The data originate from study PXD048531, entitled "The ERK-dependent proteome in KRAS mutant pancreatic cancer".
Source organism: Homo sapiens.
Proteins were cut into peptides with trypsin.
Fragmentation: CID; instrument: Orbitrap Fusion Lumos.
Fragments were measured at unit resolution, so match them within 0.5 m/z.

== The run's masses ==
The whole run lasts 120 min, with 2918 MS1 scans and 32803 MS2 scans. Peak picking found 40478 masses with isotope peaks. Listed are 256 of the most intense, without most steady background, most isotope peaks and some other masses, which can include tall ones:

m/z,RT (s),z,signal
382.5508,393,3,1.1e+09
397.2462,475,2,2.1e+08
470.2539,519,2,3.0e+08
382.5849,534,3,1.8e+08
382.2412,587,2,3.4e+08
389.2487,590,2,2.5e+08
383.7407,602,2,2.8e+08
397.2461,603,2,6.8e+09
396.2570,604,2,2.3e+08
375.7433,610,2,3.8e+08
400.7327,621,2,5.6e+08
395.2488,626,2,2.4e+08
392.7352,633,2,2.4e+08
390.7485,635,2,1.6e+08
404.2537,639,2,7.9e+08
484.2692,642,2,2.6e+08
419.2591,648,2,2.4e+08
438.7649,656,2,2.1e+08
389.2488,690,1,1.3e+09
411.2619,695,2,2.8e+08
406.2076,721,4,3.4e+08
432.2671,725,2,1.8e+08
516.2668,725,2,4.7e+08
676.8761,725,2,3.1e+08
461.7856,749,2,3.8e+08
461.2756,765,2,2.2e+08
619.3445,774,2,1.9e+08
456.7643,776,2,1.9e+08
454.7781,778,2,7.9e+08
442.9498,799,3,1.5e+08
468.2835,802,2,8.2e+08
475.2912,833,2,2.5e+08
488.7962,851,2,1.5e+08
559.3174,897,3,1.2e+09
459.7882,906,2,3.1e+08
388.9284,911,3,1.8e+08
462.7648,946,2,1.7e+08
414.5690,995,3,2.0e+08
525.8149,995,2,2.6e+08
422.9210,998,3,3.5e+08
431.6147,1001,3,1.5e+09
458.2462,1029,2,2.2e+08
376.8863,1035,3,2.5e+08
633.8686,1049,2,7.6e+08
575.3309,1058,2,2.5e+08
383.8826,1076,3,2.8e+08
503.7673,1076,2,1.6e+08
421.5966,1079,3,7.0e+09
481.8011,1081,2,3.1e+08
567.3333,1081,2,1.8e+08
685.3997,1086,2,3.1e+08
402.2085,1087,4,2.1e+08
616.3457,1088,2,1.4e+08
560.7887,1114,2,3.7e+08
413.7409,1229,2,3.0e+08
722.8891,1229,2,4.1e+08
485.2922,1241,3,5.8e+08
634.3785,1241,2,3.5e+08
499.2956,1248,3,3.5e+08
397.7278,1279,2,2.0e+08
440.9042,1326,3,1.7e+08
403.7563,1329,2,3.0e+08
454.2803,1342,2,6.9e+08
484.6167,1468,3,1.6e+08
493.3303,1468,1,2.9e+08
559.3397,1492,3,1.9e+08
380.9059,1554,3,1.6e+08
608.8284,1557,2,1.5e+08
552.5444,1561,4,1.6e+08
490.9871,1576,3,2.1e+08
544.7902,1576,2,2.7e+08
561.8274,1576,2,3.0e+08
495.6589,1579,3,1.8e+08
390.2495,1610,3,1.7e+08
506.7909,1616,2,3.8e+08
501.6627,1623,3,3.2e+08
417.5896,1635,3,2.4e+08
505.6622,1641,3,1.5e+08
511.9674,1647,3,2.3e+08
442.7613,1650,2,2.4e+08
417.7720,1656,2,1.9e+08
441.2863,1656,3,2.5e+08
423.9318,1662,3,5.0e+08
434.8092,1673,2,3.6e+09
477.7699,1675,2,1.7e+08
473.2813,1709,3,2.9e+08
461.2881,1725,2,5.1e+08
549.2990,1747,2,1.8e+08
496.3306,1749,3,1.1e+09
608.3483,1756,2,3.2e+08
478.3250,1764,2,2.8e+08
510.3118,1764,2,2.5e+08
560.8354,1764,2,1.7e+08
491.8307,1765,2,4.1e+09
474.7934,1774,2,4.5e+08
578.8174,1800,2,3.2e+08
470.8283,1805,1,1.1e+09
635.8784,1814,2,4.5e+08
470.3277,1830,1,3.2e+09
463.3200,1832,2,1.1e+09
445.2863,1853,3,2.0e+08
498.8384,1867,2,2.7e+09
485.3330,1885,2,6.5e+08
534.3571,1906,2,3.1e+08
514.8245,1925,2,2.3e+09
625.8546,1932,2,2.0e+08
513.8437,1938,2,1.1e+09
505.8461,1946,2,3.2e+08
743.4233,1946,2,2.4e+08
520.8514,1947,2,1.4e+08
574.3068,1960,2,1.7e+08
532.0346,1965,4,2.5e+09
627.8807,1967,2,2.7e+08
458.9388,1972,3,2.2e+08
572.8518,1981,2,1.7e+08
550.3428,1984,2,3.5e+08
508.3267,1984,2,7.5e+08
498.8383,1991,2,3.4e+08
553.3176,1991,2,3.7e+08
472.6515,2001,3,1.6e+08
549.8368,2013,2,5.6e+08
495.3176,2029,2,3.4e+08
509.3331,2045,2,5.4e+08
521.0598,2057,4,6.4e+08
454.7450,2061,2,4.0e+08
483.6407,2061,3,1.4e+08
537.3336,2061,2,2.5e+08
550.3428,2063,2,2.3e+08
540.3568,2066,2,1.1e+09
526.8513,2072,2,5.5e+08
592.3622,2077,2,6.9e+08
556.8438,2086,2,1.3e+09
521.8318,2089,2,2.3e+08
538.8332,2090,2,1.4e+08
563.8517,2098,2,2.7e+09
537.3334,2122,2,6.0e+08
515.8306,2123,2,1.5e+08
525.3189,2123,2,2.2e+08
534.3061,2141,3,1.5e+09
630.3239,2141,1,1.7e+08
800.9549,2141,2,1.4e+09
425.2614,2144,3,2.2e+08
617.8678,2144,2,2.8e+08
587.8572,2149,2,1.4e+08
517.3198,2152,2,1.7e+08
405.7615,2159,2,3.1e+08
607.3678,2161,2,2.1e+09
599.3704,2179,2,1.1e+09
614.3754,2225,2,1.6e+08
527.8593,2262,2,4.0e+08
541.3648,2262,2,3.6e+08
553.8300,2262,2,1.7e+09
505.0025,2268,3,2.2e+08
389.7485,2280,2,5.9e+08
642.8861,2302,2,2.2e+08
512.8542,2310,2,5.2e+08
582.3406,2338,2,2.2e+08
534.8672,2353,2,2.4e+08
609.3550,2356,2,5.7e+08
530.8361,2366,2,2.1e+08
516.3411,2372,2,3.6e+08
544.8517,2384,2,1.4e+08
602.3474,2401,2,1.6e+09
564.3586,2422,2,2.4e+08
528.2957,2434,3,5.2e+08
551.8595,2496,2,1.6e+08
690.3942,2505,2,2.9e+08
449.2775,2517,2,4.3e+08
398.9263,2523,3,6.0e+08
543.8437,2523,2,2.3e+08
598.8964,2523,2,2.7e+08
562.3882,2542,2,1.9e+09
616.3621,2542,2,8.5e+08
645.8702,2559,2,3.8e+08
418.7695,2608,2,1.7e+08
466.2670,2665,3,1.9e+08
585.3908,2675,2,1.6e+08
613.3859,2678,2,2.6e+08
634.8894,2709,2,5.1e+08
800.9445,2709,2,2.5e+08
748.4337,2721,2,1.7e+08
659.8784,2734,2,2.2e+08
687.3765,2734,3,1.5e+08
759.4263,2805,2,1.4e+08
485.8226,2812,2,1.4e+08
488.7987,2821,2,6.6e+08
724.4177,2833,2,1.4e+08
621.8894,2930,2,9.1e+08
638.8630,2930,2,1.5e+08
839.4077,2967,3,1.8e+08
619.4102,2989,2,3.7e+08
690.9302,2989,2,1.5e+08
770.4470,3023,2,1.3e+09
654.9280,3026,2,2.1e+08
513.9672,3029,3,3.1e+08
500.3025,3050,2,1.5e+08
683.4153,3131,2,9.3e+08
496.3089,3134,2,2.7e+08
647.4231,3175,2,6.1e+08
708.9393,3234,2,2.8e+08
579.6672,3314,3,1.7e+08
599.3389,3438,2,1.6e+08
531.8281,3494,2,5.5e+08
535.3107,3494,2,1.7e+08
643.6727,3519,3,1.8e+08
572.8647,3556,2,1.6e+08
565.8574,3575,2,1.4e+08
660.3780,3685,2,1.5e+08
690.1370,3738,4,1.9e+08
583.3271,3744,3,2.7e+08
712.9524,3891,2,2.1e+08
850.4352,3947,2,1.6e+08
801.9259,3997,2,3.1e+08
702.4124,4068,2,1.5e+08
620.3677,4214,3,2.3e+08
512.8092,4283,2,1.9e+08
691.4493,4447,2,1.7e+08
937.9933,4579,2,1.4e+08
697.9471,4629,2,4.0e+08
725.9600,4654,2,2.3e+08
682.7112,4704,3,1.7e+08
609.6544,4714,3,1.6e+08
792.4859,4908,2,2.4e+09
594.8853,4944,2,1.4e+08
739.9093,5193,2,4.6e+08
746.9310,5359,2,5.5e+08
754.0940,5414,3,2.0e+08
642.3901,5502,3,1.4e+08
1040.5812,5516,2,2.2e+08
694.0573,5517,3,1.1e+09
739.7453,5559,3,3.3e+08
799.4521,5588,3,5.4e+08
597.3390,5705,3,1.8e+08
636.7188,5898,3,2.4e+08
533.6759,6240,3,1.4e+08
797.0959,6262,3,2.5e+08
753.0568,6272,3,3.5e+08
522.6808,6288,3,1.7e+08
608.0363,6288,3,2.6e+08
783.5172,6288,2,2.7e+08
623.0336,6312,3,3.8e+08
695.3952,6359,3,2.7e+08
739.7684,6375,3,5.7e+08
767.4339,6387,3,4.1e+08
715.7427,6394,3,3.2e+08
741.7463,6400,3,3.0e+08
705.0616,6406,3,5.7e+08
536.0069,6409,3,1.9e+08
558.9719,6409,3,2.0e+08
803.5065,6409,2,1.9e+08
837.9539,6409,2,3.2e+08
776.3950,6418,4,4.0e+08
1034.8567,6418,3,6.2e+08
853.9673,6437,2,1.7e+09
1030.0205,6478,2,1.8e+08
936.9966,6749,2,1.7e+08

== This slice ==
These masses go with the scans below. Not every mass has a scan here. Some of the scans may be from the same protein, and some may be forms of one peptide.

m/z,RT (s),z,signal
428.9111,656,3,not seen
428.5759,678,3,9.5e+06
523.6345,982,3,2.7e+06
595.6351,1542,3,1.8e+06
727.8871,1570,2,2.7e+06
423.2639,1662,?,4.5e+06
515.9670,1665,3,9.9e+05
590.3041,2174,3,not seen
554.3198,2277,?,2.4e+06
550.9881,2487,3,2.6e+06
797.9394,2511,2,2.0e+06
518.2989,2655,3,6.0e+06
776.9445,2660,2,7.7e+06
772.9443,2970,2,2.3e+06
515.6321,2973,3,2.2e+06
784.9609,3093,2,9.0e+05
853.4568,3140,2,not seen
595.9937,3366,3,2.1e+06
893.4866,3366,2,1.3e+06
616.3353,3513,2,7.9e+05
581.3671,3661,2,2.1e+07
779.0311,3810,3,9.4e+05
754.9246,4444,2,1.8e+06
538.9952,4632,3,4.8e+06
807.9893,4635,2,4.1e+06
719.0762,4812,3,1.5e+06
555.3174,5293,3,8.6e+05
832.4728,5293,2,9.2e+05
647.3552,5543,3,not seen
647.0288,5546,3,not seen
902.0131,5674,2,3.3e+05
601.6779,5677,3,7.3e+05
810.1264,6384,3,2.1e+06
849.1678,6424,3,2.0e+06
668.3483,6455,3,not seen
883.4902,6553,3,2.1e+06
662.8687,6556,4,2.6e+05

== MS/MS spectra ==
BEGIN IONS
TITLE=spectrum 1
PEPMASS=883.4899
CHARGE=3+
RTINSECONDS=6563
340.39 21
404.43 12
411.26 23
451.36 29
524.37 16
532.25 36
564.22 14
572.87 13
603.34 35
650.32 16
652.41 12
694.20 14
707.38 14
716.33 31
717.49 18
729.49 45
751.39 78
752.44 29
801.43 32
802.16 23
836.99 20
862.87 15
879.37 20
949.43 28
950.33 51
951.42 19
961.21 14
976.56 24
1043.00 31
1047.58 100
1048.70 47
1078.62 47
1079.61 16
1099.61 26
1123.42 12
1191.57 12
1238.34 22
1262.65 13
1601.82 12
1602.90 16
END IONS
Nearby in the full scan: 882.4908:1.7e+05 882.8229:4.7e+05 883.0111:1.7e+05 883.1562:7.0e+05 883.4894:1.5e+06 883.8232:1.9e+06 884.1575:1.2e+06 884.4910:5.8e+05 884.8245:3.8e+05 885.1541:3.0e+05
Candidate: [TMTpro]-VFVTPQAPLEAIQAYLAGHYR (confidence 0.99)
Fragment assignments:
- 524.37: b7^2
- 532.25: y4
- 572.87: b8^2
- 603.34: y5
- 650.32: b3
- 694.20: b10^2 or y19-18^3
- 716.33: y6
- 717.49: y6 13C
- 729.49: b11^2
- 751.39: b4
- 752.44: b4 13C
- 801.43: y14^2
- 836.99: y15^2
- 879.37: y7
- 949.43: y17^2
- 950.33: y8
- 951.42: y8 13C
- 976.56: b6
- 1047.58: b7
- 1048.70: b7 13C
- 1078.62: y9 or b18-18^2
- 1123.42: y20^2
- 1191.57: y10
- 1262.65: y11
- 1601.82: y14

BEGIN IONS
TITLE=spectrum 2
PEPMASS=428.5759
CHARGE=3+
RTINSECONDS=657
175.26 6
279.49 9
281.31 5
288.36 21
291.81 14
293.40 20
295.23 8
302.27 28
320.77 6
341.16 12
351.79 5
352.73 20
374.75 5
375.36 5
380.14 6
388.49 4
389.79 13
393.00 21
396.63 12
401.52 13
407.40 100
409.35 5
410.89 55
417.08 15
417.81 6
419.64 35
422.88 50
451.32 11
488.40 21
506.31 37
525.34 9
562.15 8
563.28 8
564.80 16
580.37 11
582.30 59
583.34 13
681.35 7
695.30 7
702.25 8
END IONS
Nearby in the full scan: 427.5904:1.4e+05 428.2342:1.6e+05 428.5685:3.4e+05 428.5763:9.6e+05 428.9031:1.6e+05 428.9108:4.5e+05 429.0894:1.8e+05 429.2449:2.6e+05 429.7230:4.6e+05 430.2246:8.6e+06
Candidate: [TMTpro]-NSPVGVNHR (confidence 0.99)
Fragment assignments:
- 175.26: y1
- 291.81: y5^2
- 295.23: y2-17
- 341.16: y6^2
- 351.79: b4^2
- 389.79: y7^2
- 422.88: precursor-18^3
- 488.40: b2-18
- 506.31: b2
- 525.34: y4
- 582.30: y5
- 583.34: y5 13C
- 681.35: y6
- 702.25: b4

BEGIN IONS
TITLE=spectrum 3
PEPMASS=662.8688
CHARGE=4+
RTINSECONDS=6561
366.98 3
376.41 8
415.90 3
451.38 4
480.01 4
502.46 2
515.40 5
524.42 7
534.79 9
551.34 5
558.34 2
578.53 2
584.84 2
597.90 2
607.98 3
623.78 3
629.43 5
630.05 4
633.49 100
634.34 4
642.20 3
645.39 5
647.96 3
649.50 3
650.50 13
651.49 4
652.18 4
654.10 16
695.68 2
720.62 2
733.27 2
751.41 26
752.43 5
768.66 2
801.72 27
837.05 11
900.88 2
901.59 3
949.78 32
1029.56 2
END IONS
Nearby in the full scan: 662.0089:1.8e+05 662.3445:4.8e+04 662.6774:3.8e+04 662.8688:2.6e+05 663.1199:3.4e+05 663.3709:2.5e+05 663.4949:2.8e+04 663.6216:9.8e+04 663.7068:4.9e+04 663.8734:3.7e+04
Same neutral mass as scan 1, at another charge and at about the same time. Recurring here: scan 1's b3, b4, y14^2, y15^2 and y17^2.
Candidate: [TMTpro]-VFVTPQAPLEAIQAYLAGHYR (confidence 0.90)
Fragment assignments:
- 376.41: a1 or b4^2
- 534.79: y14^3
- 551.34: b2
- 633.49: y17^3
- 650.50: b3
- 651.49: b3 13C
- 751.41: b4
- 752.43: b4 13C
- 801.72: y14^2
- 837.05: y15^2
- 900.88: y16^2
- 949.78: y17^2

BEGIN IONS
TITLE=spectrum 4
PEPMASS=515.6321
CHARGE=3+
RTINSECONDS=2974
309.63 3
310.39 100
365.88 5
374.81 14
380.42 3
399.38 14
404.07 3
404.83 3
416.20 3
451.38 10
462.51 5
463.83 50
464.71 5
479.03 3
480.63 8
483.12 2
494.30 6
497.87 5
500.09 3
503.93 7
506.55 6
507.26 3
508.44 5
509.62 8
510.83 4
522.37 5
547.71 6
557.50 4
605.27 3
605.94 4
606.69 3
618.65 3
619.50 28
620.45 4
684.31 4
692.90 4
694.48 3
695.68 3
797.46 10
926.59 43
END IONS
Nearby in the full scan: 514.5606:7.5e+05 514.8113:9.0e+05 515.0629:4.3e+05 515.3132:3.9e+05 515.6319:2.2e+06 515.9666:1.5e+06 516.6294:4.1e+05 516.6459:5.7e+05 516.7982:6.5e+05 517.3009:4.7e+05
Candidate: [TMTpro]-SEYIEPAK[TMTpro] (confidence 0.99)
Fragment assignments:
- 310.39: y3^2
- 374.81: y4^2
- 399.38: b4^2
- 451.38: y1
- 463.83: b5^2
- 509.62: precursor-18^3
- 522.37: y2
- 619.50: y3
- 620.45: y3 13C
- 684.31: b3
- 797.46: b4
- 926.59: b5

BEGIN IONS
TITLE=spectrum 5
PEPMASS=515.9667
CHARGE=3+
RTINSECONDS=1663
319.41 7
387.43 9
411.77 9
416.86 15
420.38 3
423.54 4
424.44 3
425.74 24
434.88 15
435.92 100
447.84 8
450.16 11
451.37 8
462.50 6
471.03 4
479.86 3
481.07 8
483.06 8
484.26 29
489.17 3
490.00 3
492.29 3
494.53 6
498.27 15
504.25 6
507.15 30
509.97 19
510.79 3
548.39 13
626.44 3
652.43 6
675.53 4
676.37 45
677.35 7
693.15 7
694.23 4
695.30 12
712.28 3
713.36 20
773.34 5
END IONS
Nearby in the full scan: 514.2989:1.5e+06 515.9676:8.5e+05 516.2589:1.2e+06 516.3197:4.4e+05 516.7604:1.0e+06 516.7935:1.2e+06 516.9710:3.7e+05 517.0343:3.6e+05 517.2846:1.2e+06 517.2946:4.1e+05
Candidate: [TMTpro]-GGEQPPPGAK[TMTpro] (confidence 0.85)
Fragment assignments:
- 387.43: y5^2 or b5^2
- 435.92: y6^2 or b6^2
- 484.26: b7^2
- 509.97: precursor-18^3
- 548.39: b3 or b9^2
- 676.37: y4 or b4

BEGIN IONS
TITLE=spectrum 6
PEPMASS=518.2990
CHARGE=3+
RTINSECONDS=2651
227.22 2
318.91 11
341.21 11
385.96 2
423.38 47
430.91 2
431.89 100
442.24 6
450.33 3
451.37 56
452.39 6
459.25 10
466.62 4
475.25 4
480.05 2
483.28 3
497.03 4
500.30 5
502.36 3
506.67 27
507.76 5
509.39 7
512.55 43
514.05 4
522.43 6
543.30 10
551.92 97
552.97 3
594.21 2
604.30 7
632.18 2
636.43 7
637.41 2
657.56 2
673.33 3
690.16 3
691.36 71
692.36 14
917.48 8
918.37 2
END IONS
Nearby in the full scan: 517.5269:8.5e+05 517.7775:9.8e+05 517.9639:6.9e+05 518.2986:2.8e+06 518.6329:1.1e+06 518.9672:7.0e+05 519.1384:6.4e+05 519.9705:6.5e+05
Candidate: [TMTpro]-ADLSPENAK[TMTpro] (confidence 0.99)
Fragment assignments:
- 318.91: y3^2
- 431.89: y5^2
- 450.33: b6-18^2
- 451.37: y1
- 452.39: y1 13C
- 459.25: b6^2
- 475.25: y6^2
- 512.55: precursor-18^3
- 522.43: y2
- 551.92: b8^2
- 604.30: b3
- 636.43: y3
- 637.41: y3 13C
- 691.36: b4
- 692.36: b4 13C
- 917.48: b6
- 918.37: b6 13C

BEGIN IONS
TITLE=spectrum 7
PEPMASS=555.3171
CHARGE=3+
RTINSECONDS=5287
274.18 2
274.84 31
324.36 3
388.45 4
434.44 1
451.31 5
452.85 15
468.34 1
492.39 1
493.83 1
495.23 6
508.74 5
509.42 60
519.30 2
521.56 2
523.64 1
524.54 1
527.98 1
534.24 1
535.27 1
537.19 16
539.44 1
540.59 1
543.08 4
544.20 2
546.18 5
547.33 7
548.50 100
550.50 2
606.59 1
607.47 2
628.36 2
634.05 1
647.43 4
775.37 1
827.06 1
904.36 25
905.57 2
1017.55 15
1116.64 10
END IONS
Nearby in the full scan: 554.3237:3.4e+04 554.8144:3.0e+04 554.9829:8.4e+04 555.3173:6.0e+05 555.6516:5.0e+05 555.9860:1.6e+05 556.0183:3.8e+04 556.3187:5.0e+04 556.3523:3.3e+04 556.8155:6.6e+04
Candidate: [TMTpro]-YC[Carbamidomethyl]FEIVPK[TMTpro] (confidence 0.99)
Fragment assignments:
- 274.84: y2^2
- 324.36: y3^2
- 451.31: y1
- 452.85: b4^2
- 468.34: b1
- 509.42: b5^2
- 519.30: y6^2
- 548.50: y2
- 607.47: b7^2
- 628.36: b2
- 647.43: y3
- 904.36: b4
- 1017.55: b5
- 1116.64: b6

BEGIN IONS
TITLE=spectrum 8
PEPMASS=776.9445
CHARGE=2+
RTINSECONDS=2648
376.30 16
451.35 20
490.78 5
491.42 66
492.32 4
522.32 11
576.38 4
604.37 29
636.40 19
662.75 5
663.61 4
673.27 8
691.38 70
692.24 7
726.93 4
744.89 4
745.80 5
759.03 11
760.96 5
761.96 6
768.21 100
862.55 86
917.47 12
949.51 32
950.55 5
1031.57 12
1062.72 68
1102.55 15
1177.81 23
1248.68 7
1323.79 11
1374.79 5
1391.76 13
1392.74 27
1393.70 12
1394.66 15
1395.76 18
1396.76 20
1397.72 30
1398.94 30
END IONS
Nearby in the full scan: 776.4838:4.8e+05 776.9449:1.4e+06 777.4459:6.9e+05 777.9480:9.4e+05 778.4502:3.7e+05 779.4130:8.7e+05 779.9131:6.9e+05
The same neutral mass as scan 6, at another charge and at about the same time. The peaks in common include that scan's b3, b4, b6, y1, y2 and y3.
Candidate: [TMTpro]-ADLSPENAK[TMTpro] (confidence 0.99)
Fragment assignments:
- 376.30: b1
- 451.35: y1
- 491.42: b2
- 492.32: b2 13C
- 522.32: y2
- 576.38: a3
- 604.37: b3
- 636.40: y3
- 673.27: b4-18
- 691.38: b4
- 692.24: b4 13C
- 768.21: precursor-18^2
- 862.55: y5
- 917.47: b6
- 949.51: y6
- 950.55: y6 13C
- 1031.57: b7
- 1062.72: y7
- 1102.55: b8
- 1177.81: y8

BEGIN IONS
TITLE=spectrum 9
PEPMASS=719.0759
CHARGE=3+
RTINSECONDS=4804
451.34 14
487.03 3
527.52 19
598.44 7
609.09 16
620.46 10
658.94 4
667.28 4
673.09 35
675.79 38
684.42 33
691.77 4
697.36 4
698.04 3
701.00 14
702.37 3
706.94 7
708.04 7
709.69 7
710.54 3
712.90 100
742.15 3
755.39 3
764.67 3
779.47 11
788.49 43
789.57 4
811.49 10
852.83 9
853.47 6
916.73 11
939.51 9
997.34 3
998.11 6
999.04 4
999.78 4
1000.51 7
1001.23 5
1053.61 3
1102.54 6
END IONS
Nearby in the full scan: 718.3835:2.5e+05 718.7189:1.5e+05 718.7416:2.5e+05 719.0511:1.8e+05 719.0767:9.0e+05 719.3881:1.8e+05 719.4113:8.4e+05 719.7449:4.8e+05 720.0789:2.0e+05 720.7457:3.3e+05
Candidate: [TMTpro]-AALLN[Deamidated]QHYQVNFK[TMTpro] (confidence 0.95)
Fragment assignments:
- 451.34: y1
- 527.52: b7^2
- 598.44: y2
- 609.09: b8^2
- 620.46: y7^2
- 673.09: b9^2
- 684.42: y8^2
- 742.15: y9^2
- 779.47: b11^2
- 788.49: b5
- 789.57: b5 13C
- 811.49: y4
- 852.83: b12^2
- 916.73: b6
- 939.51: y5
- 1053.61: b7
- 1102.54: y6

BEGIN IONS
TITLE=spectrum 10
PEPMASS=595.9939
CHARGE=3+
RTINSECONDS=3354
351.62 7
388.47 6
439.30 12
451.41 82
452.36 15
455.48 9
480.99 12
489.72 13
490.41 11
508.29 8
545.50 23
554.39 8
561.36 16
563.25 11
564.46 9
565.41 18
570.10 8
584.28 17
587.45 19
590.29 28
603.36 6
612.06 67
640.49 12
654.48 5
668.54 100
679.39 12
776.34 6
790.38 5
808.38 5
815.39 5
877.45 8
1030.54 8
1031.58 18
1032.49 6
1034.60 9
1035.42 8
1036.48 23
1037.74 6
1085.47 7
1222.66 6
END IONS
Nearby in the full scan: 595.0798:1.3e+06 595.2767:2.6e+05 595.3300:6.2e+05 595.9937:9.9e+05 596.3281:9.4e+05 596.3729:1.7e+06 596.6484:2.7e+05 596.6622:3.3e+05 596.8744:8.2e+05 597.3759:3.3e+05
Candidate: [TMTpro]-QC[Carbamidomethyl]GNLTEDLK[TMTpro] (confidence 0.99)
Fragment assignments:
- 439.30: b5^2
- 451.41: y1
- 452.36: y1 13C
- 455.48: y5^2
- 480.99: b6-18^2
- 489.72: b6^2
- 545.50: b7-18^2
- 554.39: b7^2
- 565.41: a2
- 590.29: precursor-18^3
- 612.06: b8^2
- 668.54: b9^2
- 679.39: y3
- 790.38: y4-18
- 808.38: y4
- 877.45: b5
- 1222.66: b8

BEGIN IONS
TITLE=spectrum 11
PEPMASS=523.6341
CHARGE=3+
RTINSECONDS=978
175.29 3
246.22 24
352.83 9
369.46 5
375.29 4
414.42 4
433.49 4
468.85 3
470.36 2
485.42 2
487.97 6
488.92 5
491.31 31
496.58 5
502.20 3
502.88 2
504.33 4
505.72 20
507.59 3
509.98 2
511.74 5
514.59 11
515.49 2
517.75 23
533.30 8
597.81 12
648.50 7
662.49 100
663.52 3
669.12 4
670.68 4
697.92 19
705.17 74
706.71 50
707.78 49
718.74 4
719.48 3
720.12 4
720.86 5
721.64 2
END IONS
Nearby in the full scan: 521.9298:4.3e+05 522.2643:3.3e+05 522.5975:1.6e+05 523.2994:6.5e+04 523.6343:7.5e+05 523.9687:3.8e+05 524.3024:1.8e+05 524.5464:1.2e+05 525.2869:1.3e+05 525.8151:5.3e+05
Candidate: [TMTpro]-K[TMTpro]QAEEEAR (confidence 0.99)
Fragment assignments:
- 175.29: y1
- 246.22: y2
- 352.83: y6^2
- 375.29: y3
- 504.33: y4
- 517.75: precursor-18^3
- 533.30: b4^2
- 597.81: b5^2
- 662.49: b6^2
- 697.92: b7^2

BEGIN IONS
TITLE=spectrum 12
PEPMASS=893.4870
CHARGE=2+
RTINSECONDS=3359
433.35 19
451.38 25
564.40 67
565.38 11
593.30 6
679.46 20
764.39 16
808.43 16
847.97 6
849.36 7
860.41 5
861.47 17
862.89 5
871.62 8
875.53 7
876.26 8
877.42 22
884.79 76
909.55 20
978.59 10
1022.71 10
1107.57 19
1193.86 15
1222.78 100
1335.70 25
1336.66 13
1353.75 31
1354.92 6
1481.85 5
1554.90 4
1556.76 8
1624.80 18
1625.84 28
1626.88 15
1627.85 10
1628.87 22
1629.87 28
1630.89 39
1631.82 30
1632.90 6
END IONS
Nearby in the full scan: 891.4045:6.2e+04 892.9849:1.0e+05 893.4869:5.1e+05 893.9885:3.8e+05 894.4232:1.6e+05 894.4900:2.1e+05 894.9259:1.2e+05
The same neutral mass as scan 10, at another charge and at about the same time. Shared peaks include that scan's b5, b8, y1, y3 and y4.
Candidate: [TMTpro]-QC[Carbamidomethyl]GNLTEDLK[TMTpro] (confidence 0.99)
Fragment assignments:
- 433.35: b1 or y1-18
- 451.38: y1
- 564.40: y2
- 593.30: b2
- 679.46: y3
- 764.39: b4
- 808.43: y4
- 860.41: b5-17
- 877.42: b5
- 884.79: precursor-18^2
- 909.55: y5
- 978.59: b6
- 1022.71: y6
- 1107.57: b7
- 1193.86: y8
- 1222.78: b8
- 1335.70: b9
- 1353.75: y9
- 1354.92: y9 13C

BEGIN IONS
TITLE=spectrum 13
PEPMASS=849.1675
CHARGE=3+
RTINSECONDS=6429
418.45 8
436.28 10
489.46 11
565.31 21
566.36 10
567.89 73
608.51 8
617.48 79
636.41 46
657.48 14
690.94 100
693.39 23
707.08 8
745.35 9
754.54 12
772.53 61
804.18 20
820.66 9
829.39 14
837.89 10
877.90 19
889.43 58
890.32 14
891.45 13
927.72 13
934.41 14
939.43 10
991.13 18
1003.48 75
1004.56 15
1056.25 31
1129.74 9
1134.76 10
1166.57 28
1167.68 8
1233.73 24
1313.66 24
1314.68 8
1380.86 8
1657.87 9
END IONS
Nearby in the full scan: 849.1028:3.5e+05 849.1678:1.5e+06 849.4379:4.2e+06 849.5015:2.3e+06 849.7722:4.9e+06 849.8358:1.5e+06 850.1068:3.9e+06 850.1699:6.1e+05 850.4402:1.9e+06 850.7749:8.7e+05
Candidate: [TMTpro]-VPELQGLVTEHVFLLDK[TMTpro] (confidence 0.90)
Fragment assignments:
- 745.35: b11-18^2
- 754.54: b11^2
- 804.18: b12^2
- 837.89: y12^2
- 877.90: b13^2
- 934.41: b14^2
- 939.43: y5
- 1657.87: y12-17

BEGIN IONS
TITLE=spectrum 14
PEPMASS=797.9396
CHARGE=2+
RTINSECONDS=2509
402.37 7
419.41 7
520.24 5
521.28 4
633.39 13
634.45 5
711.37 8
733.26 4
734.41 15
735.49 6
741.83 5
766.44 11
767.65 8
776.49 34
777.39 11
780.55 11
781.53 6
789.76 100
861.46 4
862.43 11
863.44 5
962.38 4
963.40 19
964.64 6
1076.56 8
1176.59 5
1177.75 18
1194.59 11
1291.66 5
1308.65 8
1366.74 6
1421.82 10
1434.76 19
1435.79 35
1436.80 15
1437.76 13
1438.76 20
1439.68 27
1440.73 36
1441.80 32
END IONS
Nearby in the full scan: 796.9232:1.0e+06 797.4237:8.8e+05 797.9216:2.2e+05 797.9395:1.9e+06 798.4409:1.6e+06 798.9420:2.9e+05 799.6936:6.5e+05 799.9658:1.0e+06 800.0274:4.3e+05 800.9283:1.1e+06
Candidate: [TMTpro]-NTLTQTTENLR (confidence 0.99)
Fragment assignments:
- 402.37: y3
- 419.41: b1
- 520.24: b2
- 633.39: b3
- 634.45: b3 13C
- 733.26: y6
- 734.41: b4
- 735.49: b4 13C
- 789.76: precursor-17^2
- 861.46: y7
- 862.43: b5
- 863.44: b5 13C
- 962.38: y8
- 963.40: b6

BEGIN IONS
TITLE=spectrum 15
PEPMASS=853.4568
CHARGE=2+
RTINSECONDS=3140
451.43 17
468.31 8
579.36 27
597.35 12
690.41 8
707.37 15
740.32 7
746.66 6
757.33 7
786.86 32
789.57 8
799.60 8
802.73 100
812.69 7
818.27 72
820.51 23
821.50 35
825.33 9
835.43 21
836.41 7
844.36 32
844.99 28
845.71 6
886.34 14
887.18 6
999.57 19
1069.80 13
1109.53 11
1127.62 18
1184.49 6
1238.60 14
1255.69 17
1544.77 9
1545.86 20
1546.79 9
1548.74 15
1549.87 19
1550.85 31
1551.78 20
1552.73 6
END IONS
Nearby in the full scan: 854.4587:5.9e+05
Candidate: [TMTpro]-YEC[Carbamidomethyl]ELQGAK[TMTpro] (confidence 0.99)
Fragment assignments:
- 451.43: y1
- 468.31: b1
- 579.36: y3 or b2-18
- 597.35: b2
- 690.41: y4-17
- 707.37: y4
- 740.32: b3-17
- 757.33: b3
- 820.51: y5
- 844.36: precursor-18^2
- 886.34: b4
- 887.18: b4 13C
- 999.57: b5
- 1109.53: y7 or b6-18
- 1127.62: b6
- 1184.49: b7
- 1238.60: y8
- 1255.69: b8

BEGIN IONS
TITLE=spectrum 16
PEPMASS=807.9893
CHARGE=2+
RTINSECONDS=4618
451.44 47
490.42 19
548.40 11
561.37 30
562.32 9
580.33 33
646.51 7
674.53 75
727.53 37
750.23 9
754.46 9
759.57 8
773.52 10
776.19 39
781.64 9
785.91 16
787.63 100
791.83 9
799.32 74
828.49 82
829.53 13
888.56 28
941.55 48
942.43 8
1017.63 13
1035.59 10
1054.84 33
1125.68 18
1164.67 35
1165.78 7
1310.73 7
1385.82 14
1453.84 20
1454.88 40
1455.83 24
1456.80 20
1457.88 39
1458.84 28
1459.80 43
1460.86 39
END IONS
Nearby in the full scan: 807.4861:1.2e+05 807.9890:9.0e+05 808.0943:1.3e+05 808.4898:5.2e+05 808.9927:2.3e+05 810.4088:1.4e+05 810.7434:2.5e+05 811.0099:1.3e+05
Candidate: [TMTpro]-GQALITFEK[TMTpro] (confidence 0.99)
Fragment assignments:
- 451.44: y1
- 490.42: b2
- 561.37: b3
- 562.32: b3 13C
- 580.33: y2
- 646.51: a4
- 674.53: b4
- 727.53: y3
- 759.57: a5
- 787.63: b5
- 799.32: precursor-18^2
- 828.49: y4
- 829.53: y4 13C
- 888.56: b6
- 941.55: y5
- 942.43: y5 13C
- 1017.63: b7-18
- 1035.59: b7
- 1054.84: y6
- 1125.68: y7
- 1164.67: b8
- 1165.78: b8 13C

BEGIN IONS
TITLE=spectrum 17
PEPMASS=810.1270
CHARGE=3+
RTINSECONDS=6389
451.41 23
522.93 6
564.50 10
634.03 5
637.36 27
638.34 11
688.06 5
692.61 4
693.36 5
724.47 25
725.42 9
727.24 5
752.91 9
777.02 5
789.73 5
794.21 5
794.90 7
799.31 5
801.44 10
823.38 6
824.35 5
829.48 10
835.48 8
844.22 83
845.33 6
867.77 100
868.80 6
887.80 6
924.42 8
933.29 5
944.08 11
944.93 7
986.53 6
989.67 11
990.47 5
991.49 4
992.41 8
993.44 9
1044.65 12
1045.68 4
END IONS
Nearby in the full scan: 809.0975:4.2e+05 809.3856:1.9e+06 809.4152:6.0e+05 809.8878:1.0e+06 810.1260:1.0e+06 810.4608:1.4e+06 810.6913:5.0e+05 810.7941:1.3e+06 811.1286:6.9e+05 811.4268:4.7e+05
Candidate: [TMTpro]-IPEEALSPSYLTVC[Carbamidomethyl]LK[TMTpro] (confidence 0.90)
Fragment assignments:
- 451.41: y1
- 564.50: y2
- 724.47: y3
- 725.42: y3 13C
- 752.91: b11^2
- 844.22: b13-18^2 or b5
- 989.67: b15^2
- 1044.65: b7
- 1045.68: b7 13C

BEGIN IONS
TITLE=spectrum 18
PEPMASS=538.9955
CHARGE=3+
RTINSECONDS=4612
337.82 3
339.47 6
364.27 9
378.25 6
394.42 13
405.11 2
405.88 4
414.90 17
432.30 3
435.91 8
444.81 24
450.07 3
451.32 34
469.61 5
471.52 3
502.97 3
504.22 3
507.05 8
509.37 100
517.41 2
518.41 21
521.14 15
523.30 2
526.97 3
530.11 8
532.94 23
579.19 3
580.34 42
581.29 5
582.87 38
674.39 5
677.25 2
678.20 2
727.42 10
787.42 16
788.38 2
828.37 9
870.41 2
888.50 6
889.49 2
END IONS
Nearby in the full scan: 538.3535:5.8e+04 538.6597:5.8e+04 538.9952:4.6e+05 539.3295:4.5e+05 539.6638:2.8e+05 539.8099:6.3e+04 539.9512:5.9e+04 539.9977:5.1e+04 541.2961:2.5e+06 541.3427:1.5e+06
Same neutral mass as scan 16, in a different charge state and at about the same time. Recurring here: that scan's b4, b5, b6, y1, y2, y3 and y4.
Candidate: [TMTpro]-GQALITFEK[TMTpro] (confidence 0.99)
Fragment assignments:
- 337.82: b4^2
- 364.27: y3^2
- 394.42: b5^2
- 414.90: y4^2
- 444.81: b6^2
- 451.32: y1
- 509.37: b7-18^2
- 518.41: b7^2
- 532.94: precursor-18^3
- 580.34: y2
- 581.29: y2 13C
- 582.87: b8^2
- 674.39: b4
- 727.42: y3
- 787.42: b5
- 788.38: b5 13C
- 828.37: y4
- 888.50: b6
- 889.49: b6 13C

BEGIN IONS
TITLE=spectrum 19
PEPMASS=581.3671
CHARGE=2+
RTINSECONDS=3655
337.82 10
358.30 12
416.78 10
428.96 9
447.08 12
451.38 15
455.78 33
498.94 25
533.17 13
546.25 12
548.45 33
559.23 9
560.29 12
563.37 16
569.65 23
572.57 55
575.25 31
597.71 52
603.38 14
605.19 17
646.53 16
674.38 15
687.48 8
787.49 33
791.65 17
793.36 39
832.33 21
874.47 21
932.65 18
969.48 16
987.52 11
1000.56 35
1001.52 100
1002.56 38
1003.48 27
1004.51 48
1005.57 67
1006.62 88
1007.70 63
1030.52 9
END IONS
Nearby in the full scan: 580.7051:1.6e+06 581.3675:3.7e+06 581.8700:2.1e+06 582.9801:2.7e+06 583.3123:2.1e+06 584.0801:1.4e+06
Candidate: [TMTpro]-GLQALSLR (confidence 0.99)
Fragment assignments:
- 358.30: y3-17
- 559.23: y5
- 572.57: precursor-18^2
- 575.25: a3
- 603.38: b3
- 674.38: b4
- 687.48: y6
- 787.49: b5
- 874.47: b6
- 969.48: b7-18
- 987.52: b7

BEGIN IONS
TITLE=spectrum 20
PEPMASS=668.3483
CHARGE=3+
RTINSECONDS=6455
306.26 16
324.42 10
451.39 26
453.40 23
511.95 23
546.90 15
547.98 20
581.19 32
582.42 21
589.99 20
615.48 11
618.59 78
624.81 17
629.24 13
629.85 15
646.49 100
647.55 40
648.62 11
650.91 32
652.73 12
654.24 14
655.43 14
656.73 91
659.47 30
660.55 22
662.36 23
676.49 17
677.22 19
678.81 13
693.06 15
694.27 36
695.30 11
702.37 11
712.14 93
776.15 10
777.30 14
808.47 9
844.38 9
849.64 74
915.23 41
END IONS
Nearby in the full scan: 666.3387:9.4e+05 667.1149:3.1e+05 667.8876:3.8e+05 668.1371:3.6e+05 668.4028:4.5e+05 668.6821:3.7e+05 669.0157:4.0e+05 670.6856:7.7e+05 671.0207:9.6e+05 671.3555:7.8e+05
Candidate: [TMTpro]-EQMLDTSSLLQFMR (confidence 0.90)
Fragment assignments:
- 306.26: y2
- 581.19: y4
- 646.49: b9-18^2
- 662.36: precursor-18^3
- 677.22: y5-17
- 694.27: y5
- 695.30: y5 13C
- 712.14: b10^2
- 849.64: b12^2
- 915.23: b13^2

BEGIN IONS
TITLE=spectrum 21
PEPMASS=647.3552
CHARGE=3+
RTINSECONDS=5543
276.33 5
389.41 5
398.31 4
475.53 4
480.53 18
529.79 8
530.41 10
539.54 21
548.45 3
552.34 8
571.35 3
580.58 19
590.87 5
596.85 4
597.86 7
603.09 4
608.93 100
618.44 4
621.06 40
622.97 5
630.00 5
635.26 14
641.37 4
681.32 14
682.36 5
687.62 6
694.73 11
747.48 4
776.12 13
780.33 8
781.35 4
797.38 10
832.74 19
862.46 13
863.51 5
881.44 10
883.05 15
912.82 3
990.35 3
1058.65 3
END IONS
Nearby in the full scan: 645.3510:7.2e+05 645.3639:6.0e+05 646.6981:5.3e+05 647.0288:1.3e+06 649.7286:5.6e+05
Candidate: [TMTpro]-LTVEDPVTVEYITR selected as M+1 (confidence 0.35)
Fragment assignments:
- 480.53: b6^2
- 529.79: b7^2
- 539.54: y9^2
- 552.34: y4
- 571.35: b8-18^2
- 580.58: b8^2
- 596.85: y10^2
- 618.44: b3
- 621.06: b9-18^2
- 630.00: b9^2
- 681.32: y5
- 682.36: y5 13C
- 694.73: b10^2
- 747.48: b4
- 776.12: b11^2
- 780.33: y6
- 781.35: y6 13C
- 832.74: b12^2
- 862.46: b5
- 863.51: b5 13C
- 881.44: y7
- 883.05: b13^2
- 1058.65: b7

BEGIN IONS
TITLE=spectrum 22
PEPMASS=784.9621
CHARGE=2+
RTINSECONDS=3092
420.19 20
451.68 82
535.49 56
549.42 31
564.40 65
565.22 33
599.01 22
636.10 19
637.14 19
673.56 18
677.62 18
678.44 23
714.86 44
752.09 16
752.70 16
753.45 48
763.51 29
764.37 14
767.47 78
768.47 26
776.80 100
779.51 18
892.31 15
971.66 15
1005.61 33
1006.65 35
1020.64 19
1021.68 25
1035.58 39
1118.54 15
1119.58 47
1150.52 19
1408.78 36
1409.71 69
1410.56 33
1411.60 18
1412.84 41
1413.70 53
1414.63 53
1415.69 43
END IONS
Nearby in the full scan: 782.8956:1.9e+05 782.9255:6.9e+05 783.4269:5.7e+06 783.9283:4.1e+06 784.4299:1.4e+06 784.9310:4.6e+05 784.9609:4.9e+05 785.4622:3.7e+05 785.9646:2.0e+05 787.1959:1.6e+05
Candidate: [TMTpro]-DDTQQILK[TMTpro] (confidence 0.99)
Fragment assignments:
- 420.19: b1
- 451.68: y1
- 535.49: b2
- 564.40: y2
- 677.62: y3
- 1005.61: b6
- 1118.54: b7

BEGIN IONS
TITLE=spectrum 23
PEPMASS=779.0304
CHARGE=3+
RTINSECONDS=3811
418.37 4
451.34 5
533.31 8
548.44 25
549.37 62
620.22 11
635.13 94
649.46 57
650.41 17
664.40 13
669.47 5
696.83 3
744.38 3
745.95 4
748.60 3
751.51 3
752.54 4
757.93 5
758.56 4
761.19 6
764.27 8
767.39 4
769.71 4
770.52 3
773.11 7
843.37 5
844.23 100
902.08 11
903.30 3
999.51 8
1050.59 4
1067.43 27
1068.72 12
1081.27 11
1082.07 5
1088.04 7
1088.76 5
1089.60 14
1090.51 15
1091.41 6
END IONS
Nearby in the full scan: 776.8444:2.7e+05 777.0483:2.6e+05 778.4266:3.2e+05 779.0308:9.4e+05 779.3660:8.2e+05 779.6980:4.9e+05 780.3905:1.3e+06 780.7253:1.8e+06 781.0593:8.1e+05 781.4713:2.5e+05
Candidate: [TMTpro]-IDMSSNN[Deamidated]GC[Carbamidomethyl]MRDPTLYR (confidence 0.95)
Fragment assignments:
- 418.37: b1
- 451.34: y3
- 533.31: b2
- 635.13: y10^2
- 649.46: y5
- 650.41: y5 13C
- 664.40: b3
- 751.51: b4
- 764.27: y6
- 844.23: b12^2
- 902.08: y15^2
- 999.51: b15^2
- 1067.43: b7
- 1081.27: b16^2

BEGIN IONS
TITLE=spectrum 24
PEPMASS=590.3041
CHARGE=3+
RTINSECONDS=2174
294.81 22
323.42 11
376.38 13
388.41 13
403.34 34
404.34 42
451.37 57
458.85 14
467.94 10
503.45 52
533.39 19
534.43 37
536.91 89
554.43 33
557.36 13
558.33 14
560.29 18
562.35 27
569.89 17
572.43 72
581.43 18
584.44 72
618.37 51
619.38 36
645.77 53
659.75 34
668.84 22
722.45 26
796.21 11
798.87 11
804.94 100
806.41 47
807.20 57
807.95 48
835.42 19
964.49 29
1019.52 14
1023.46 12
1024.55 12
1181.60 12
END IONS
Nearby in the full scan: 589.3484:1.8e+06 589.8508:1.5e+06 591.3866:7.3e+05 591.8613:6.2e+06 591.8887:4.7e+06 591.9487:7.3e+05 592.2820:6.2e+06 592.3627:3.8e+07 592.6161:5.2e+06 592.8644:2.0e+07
Candidate: [TMTpro]-NDMGLEC[Carbamidomethyl]GHK[TMTpro] (confidence 0.99)
Fragment assignments:
- 294.81: y2^2
- 323.42: y3^2
- 403.34: y4^2
- 451.37: y1
- 458.85: y5-18^2
- 467.94: y5^2
- 534.43: b2
- 584.44: precursor-18^3
- 618.37: y8^2
- 659.75: b9^2
- 722.45: b4
- 835.42: b5
- 964.49: b6
- 1181.60: b8

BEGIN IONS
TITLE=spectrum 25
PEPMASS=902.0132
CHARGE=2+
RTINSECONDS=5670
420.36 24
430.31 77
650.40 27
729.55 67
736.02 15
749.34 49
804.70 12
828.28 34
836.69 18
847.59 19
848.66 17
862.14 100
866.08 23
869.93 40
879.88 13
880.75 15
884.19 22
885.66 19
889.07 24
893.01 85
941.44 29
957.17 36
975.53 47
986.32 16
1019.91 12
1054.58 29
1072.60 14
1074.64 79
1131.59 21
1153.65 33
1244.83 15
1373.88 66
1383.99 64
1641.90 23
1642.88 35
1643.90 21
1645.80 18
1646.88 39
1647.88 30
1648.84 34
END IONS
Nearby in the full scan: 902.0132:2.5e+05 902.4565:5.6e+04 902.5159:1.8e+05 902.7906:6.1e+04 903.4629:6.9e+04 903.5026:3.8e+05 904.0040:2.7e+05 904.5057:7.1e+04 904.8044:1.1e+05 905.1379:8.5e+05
Candidate: [TMTpro]-DTEVLLVGLEPGTR (confidence 0.99)
Fragment assignments:
- 420.36: b1
- 430.31: y4
- 650.40: b3
- 729.55: y7
- 749.34: b4
- 828.28: y8
- 893.01: precursor-18^2
- 941.44: y9
- 975.53: b6
- 1054.58: y10
- 1074.64: b7
- 1131.59: b8
- 1153.65: y11
- 1244.83: b9
- 1373.88: b10
- 1383.99: y13

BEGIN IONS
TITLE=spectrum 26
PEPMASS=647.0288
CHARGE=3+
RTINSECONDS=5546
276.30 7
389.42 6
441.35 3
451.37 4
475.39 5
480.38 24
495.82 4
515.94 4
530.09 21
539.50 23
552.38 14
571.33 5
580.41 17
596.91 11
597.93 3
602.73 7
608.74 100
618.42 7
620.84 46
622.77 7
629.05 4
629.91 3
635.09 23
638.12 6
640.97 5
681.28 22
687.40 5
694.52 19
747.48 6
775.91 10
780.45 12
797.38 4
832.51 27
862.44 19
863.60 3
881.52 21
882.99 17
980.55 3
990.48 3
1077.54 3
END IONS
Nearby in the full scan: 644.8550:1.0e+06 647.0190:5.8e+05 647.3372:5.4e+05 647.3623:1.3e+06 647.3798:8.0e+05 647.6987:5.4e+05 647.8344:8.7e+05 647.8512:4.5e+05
Candidate: [TMTpro]-LTVEDPVTVEYITR (confidence 0.99)
Fragment assignments:
- 276.30: y2
- 389.42: y3
- 441.35: y7^2
- 480.38: b6^2
- 530.09: b7^2
- 539.50: y9^2
- 552.38: y4
- 571.33: b8-18^2
- 580.41: b8^2
- 596.91: y10^2
- 618.42: b3
- 620.84: b9-18^2
- 681.28: y5
- 694.52: b10^2
- 747.48: b4
- 775.91: b11^2
- 780.45: y6
- 832.51: b12^2
- 862.44: b5
- 863.60: b5 13C
- 881.52: y7
- 882.99: b13^2
- 980.55: y8
- 1077.54: y9

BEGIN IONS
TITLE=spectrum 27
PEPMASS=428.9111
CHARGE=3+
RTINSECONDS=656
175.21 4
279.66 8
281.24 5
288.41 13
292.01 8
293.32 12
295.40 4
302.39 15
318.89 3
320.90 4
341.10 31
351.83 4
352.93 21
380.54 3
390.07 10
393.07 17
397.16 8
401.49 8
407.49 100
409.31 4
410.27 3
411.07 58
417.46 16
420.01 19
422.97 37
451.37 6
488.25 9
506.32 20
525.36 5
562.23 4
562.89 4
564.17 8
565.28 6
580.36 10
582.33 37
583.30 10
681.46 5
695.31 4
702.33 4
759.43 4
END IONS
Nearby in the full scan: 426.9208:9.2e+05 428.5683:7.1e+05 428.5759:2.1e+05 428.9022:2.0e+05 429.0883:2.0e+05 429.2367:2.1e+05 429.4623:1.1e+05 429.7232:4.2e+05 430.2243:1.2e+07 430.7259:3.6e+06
Candidate: [TMTpro]-NSPVGVNHR selected as M+1 (confidence 0.99)
Fragment assignments:
- 175.21: y1
- 292.01: y5^2
- 302.39: b3^2
- 341.10: y6^2
- 351.83: b4^2
- 390.07: y7^2
- 409.31: y3-17
- 422.97: precursor-18^3
- 488.25: b2-18
- 506.32: b2
- 525.36: y4
- 582.33: y5
- 583.30: y5 13C
- 681.46: y6
- 702.33: b4
- 759.43: b5

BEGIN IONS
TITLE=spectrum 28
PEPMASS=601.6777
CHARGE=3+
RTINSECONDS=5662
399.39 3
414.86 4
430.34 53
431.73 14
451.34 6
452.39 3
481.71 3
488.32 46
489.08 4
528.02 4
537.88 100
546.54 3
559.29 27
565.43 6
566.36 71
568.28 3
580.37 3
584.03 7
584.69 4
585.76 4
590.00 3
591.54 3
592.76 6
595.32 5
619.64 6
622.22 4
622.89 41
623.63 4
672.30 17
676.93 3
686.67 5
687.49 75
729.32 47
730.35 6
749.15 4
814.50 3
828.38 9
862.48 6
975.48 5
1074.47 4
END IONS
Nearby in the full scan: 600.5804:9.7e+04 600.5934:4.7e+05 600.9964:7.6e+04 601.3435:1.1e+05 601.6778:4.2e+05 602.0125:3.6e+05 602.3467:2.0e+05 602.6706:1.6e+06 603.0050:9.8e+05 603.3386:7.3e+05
Same neutral mass as scan 25, at another charge and at about the same time. Shared peaks include that scan's b6, y4, y7 and y8.
Candidate: [TMTpro]-DTEVLLVGLEPGTR (confidence 0.99)
Fragment assignments:
- 414.86: y8^2
- 430.34: y4
- 431.73: b5^2
- 488.32: b6^2
- 537.88: b7^2
- 559.29: y5
- 566.36: b8^2
- 622.22: a3
- 622.89: b9^2
- 672.30: y6
- 687.49: b10^2
- 729.32: y7
- 730.35: y7 13C
- 828.38: y8
- 862.48: b5
- 975.48: b6

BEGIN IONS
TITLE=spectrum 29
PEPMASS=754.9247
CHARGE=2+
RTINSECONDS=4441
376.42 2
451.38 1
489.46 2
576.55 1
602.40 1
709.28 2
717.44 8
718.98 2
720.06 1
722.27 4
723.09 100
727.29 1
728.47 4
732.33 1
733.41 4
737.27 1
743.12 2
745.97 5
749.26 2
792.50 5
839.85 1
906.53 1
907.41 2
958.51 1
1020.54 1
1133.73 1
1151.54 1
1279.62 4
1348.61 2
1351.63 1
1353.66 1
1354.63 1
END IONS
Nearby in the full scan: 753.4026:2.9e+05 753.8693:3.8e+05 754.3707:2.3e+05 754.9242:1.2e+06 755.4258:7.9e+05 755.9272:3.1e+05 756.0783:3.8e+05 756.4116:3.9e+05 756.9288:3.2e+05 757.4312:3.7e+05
Candidate: [TMTpro]-ALLDQLM[Oxidation]GTAR (confidence 0.90)
Fragment assignments:
- 717.44: b4
- 745.97: precursor-18^2
- 792.50: y7

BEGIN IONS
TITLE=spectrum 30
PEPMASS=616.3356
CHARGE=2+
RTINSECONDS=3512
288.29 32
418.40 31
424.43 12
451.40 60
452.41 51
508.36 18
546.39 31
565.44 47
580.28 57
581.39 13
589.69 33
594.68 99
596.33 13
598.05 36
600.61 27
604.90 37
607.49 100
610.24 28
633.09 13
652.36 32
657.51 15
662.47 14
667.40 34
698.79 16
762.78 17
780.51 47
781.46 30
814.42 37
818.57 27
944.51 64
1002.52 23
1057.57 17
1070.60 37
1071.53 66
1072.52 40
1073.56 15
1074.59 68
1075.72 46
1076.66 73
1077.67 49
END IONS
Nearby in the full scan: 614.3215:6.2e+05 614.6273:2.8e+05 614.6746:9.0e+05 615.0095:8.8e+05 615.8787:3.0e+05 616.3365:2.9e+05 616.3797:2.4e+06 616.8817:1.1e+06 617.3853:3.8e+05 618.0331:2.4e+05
Candidate: [TMTpro]-FAEEYLR (confidence 0.40) / [TMTpro]-M[Oxidation]LSEYLR (confidence 0.30)
The evidence is split between these peptides.
Fragment assignments for the first candidate:
- 288.29: y2
- 424.43: a1
- 451.40: y3
- 580.28: y4
- 581.39: y4 13C
- 607.49: precursor-18^2
- 652.36: b3
- 780.51: y6
- 944.51: b5
- 1057.57: b6

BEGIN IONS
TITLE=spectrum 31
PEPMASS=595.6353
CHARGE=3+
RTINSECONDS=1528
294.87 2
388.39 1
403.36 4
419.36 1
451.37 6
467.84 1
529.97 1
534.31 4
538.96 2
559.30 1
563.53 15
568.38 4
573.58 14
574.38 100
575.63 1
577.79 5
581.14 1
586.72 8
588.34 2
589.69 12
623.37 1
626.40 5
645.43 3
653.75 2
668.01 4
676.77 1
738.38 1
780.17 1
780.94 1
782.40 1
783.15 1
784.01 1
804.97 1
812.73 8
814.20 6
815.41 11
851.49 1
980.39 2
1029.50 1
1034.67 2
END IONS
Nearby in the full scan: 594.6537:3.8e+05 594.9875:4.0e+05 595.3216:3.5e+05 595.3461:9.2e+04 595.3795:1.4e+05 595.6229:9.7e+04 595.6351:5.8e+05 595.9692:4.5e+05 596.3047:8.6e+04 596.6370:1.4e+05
Against scan 24, the neutral mass is about 15.99 Da heavier. The peaks in common include scan 24's b2, y1, y2^2 and y4^2. Shifted by that mass, divided by the ion's charge: that scan's b5 to 851.49, b9^2 to 668.01, y8^2 to 626.40.
Candidate: [TMTpro]-NDM[Oxidation]GLEC[Carbamidomethyl]GHK[TMTpro] (confidence 0.99)
Fragment assignments:
- 294.87: y2^2
- 403.36: y4^2
- 451.37: y1
- 534.31: b2
- 588.34: y2
- 589.69: precursor-18^3
- 626.40: y8^2
- 645.43: y3
- 668.01: b9^2
- 851.49: b5

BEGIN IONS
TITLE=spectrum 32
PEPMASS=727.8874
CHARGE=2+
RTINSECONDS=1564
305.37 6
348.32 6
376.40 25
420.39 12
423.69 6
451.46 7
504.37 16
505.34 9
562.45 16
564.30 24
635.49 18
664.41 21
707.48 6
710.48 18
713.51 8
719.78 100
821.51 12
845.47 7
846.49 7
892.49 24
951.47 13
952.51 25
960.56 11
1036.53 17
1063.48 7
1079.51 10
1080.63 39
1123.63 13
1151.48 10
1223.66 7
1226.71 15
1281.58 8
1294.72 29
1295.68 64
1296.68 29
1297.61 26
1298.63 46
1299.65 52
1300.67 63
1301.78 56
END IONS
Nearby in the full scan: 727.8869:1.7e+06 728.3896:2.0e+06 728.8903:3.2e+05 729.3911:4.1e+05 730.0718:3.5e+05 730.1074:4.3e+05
Candidate: [TMTpro]-AQGGNLNYSAR (confidence 0.90)
Fragment assignments:
- 348.32: a1
- 376.40: b1
- 504.37: b2
- 719.78: precursor-17^2
- 845.47: b6
- 951.47: y9
- 1079.51: y10

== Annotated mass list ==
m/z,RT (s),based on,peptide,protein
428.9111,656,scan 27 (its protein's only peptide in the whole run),[TMTpro]-NSPVGVNHR selected as M+1,TIMM17A (rests on one peptide)
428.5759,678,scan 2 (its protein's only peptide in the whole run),[TMTpro]-NSPVGVNHR,TIMM17A (rests on one peptide)
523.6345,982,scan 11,[TMTpro]-K[TMTpro]QAEEEAR,NEXN
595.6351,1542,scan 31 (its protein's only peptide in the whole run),[TMTpro]-NDM[Oxidation]GLEC[Carbamidomethyl]GHK[TMTpro],SH3PXD2B (rests on one peptide)
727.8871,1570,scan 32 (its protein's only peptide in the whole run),[TMTpro]-AQGGNLNYSAR,MFSD1 (rests on one peptide)
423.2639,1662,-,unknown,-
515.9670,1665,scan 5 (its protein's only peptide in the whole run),[TMTpro]-GGEQPPPGAK[TMTpro],TRAPPC14 (rests on one peptide)
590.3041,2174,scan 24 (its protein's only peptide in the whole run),[TMTpro]-NDMGLEC[Carbamidomethyl]GHK[TMTpro],SH3PXD2B (rests on one peptide)
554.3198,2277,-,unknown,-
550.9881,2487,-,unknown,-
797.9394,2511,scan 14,[TMTpro]-NTLTQTTENLR,DSP
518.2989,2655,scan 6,[TMTpro]-ADLSPENAK[TMTpro],RNF213
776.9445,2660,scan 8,[TMTpro]-ADLSPENAK[TMTpro],RNF213
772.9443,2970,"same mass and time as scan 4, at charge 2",[TMTpro]-SEYIEPAK[TMTpro],VIRMA
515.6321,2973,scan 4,[TMTpro]-SEYIEPAK[TMTpro],VIRMA
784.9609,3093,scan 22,[TMTpro]-DDTQQILK[TMTpro],NMI
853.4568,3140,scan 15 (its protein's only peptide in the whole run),[TMTpro]-YEC[Carbamidomethyl]ELQGAK[TMTpro],BRMS1 (rests on one peptide)
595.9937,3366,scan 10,[TMTpro]-QC[Carbamidomethyl]GNLTEDLK[TMTpro],KIF11
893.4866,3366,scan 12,[TMTpro]-QC[Carbamidomethyl]GNLTEDLK[TMTpro],KIF11
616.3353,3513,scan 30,[TMTpro]-FAEEYLR (only a guess),-
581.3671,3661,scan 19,[TMTpro]-GLQALSLR,RNF213
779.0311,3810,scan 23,[TMTpro]-IDMSSNN[Deamidated]GC[Carbamidomethyl]MRDPTLYR,EPRS1
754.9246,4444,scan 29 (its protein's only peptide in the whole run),[TMTpro]-ALLDQLM[Oxidation]GTAR,LUC7L (rests on one peptide)
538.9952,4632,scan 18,[TMTpro]-GQALITFEK[TMTpro],NMI
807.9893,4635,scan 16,[TMTpro]-GQALITFEK[TMTpro],NMI
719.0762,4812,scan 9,[TMTpro]-AALLN[Deamidated]QHYQVNFK[TMTpro],EPRS1
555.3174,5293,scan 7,[TMTpro]-YC[Carbamidomethyl]FEIVPK[TMTpro],PTPRJ
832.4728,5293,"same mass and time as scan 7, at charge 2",[TMTpro]-YC[Carbamidomethyl]FEIVPK[TMTpro],PTPRJ
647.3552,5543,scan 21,[TMTpro]-LTVEDPVTVEYITR selected as M+1 (only a guess),"PSMA7 (or a close relative), if the peptide is right"
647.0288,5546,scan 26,[TMTpro]-LTVEDPVTVEYITR,PSMA7 (or a close relative)
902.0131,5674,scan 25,[TMTpro]-DTEVLLVGLEPGTR,PTPRJ
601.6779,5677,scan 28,[TMTpro]-DTEVLLVGLEPGTR,PTPRJ
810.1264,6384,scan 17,[TMTpro]-IPEEALSPSYLTVC[Carbamidomethyl]LK[TMTpro],RNF213
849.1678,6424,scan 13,[TMTpro]-VPELQGLVTEHVFLLDK[TMTpro],RNF213
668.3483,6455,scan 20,[TMTpro]-EQMLDTSSLLQFMR,RNF213
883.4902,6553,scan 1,[TMTpro]-VFVTPQAPLEAIQAYLAGHYR,RNF213
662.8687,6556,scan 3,[TMTpro]-VFVTPQAPLEAIQAYLAGHYR,RNF213

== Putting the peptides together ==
- Scans 1, 3, 6, 8, 13, 17, 19 and 20: 6 peptides of E3 ubiquitin-protein ligase RNF213 (RNF213, Q63HN8). These scans cover residues 732-745, 835-850, 1417-1424, 1948-1968, 3941-3957 and 5107-5115 of its 5207 residues.
- Scans 7, 25 and 28: 2 peptides of Receptor-type tyrosine-protein phosphatase eta (PTPRJ, Q12913). These scans cover residues 327-340 and 515-522 of its 1337 residues.
- Scans 9 and 23: 2 peptides of Bifunctional glutamate/proline--tRNA ligase (EPRS1, P07814). These scans cover residues 217-229 and 342-358 of its 1512 residues.
- Scans 16, 18 and 22: 2 peptides of N-myc-interactor (NMI, Q13287). These scans cover residues 6-13 and 103-111 of its 307 residues.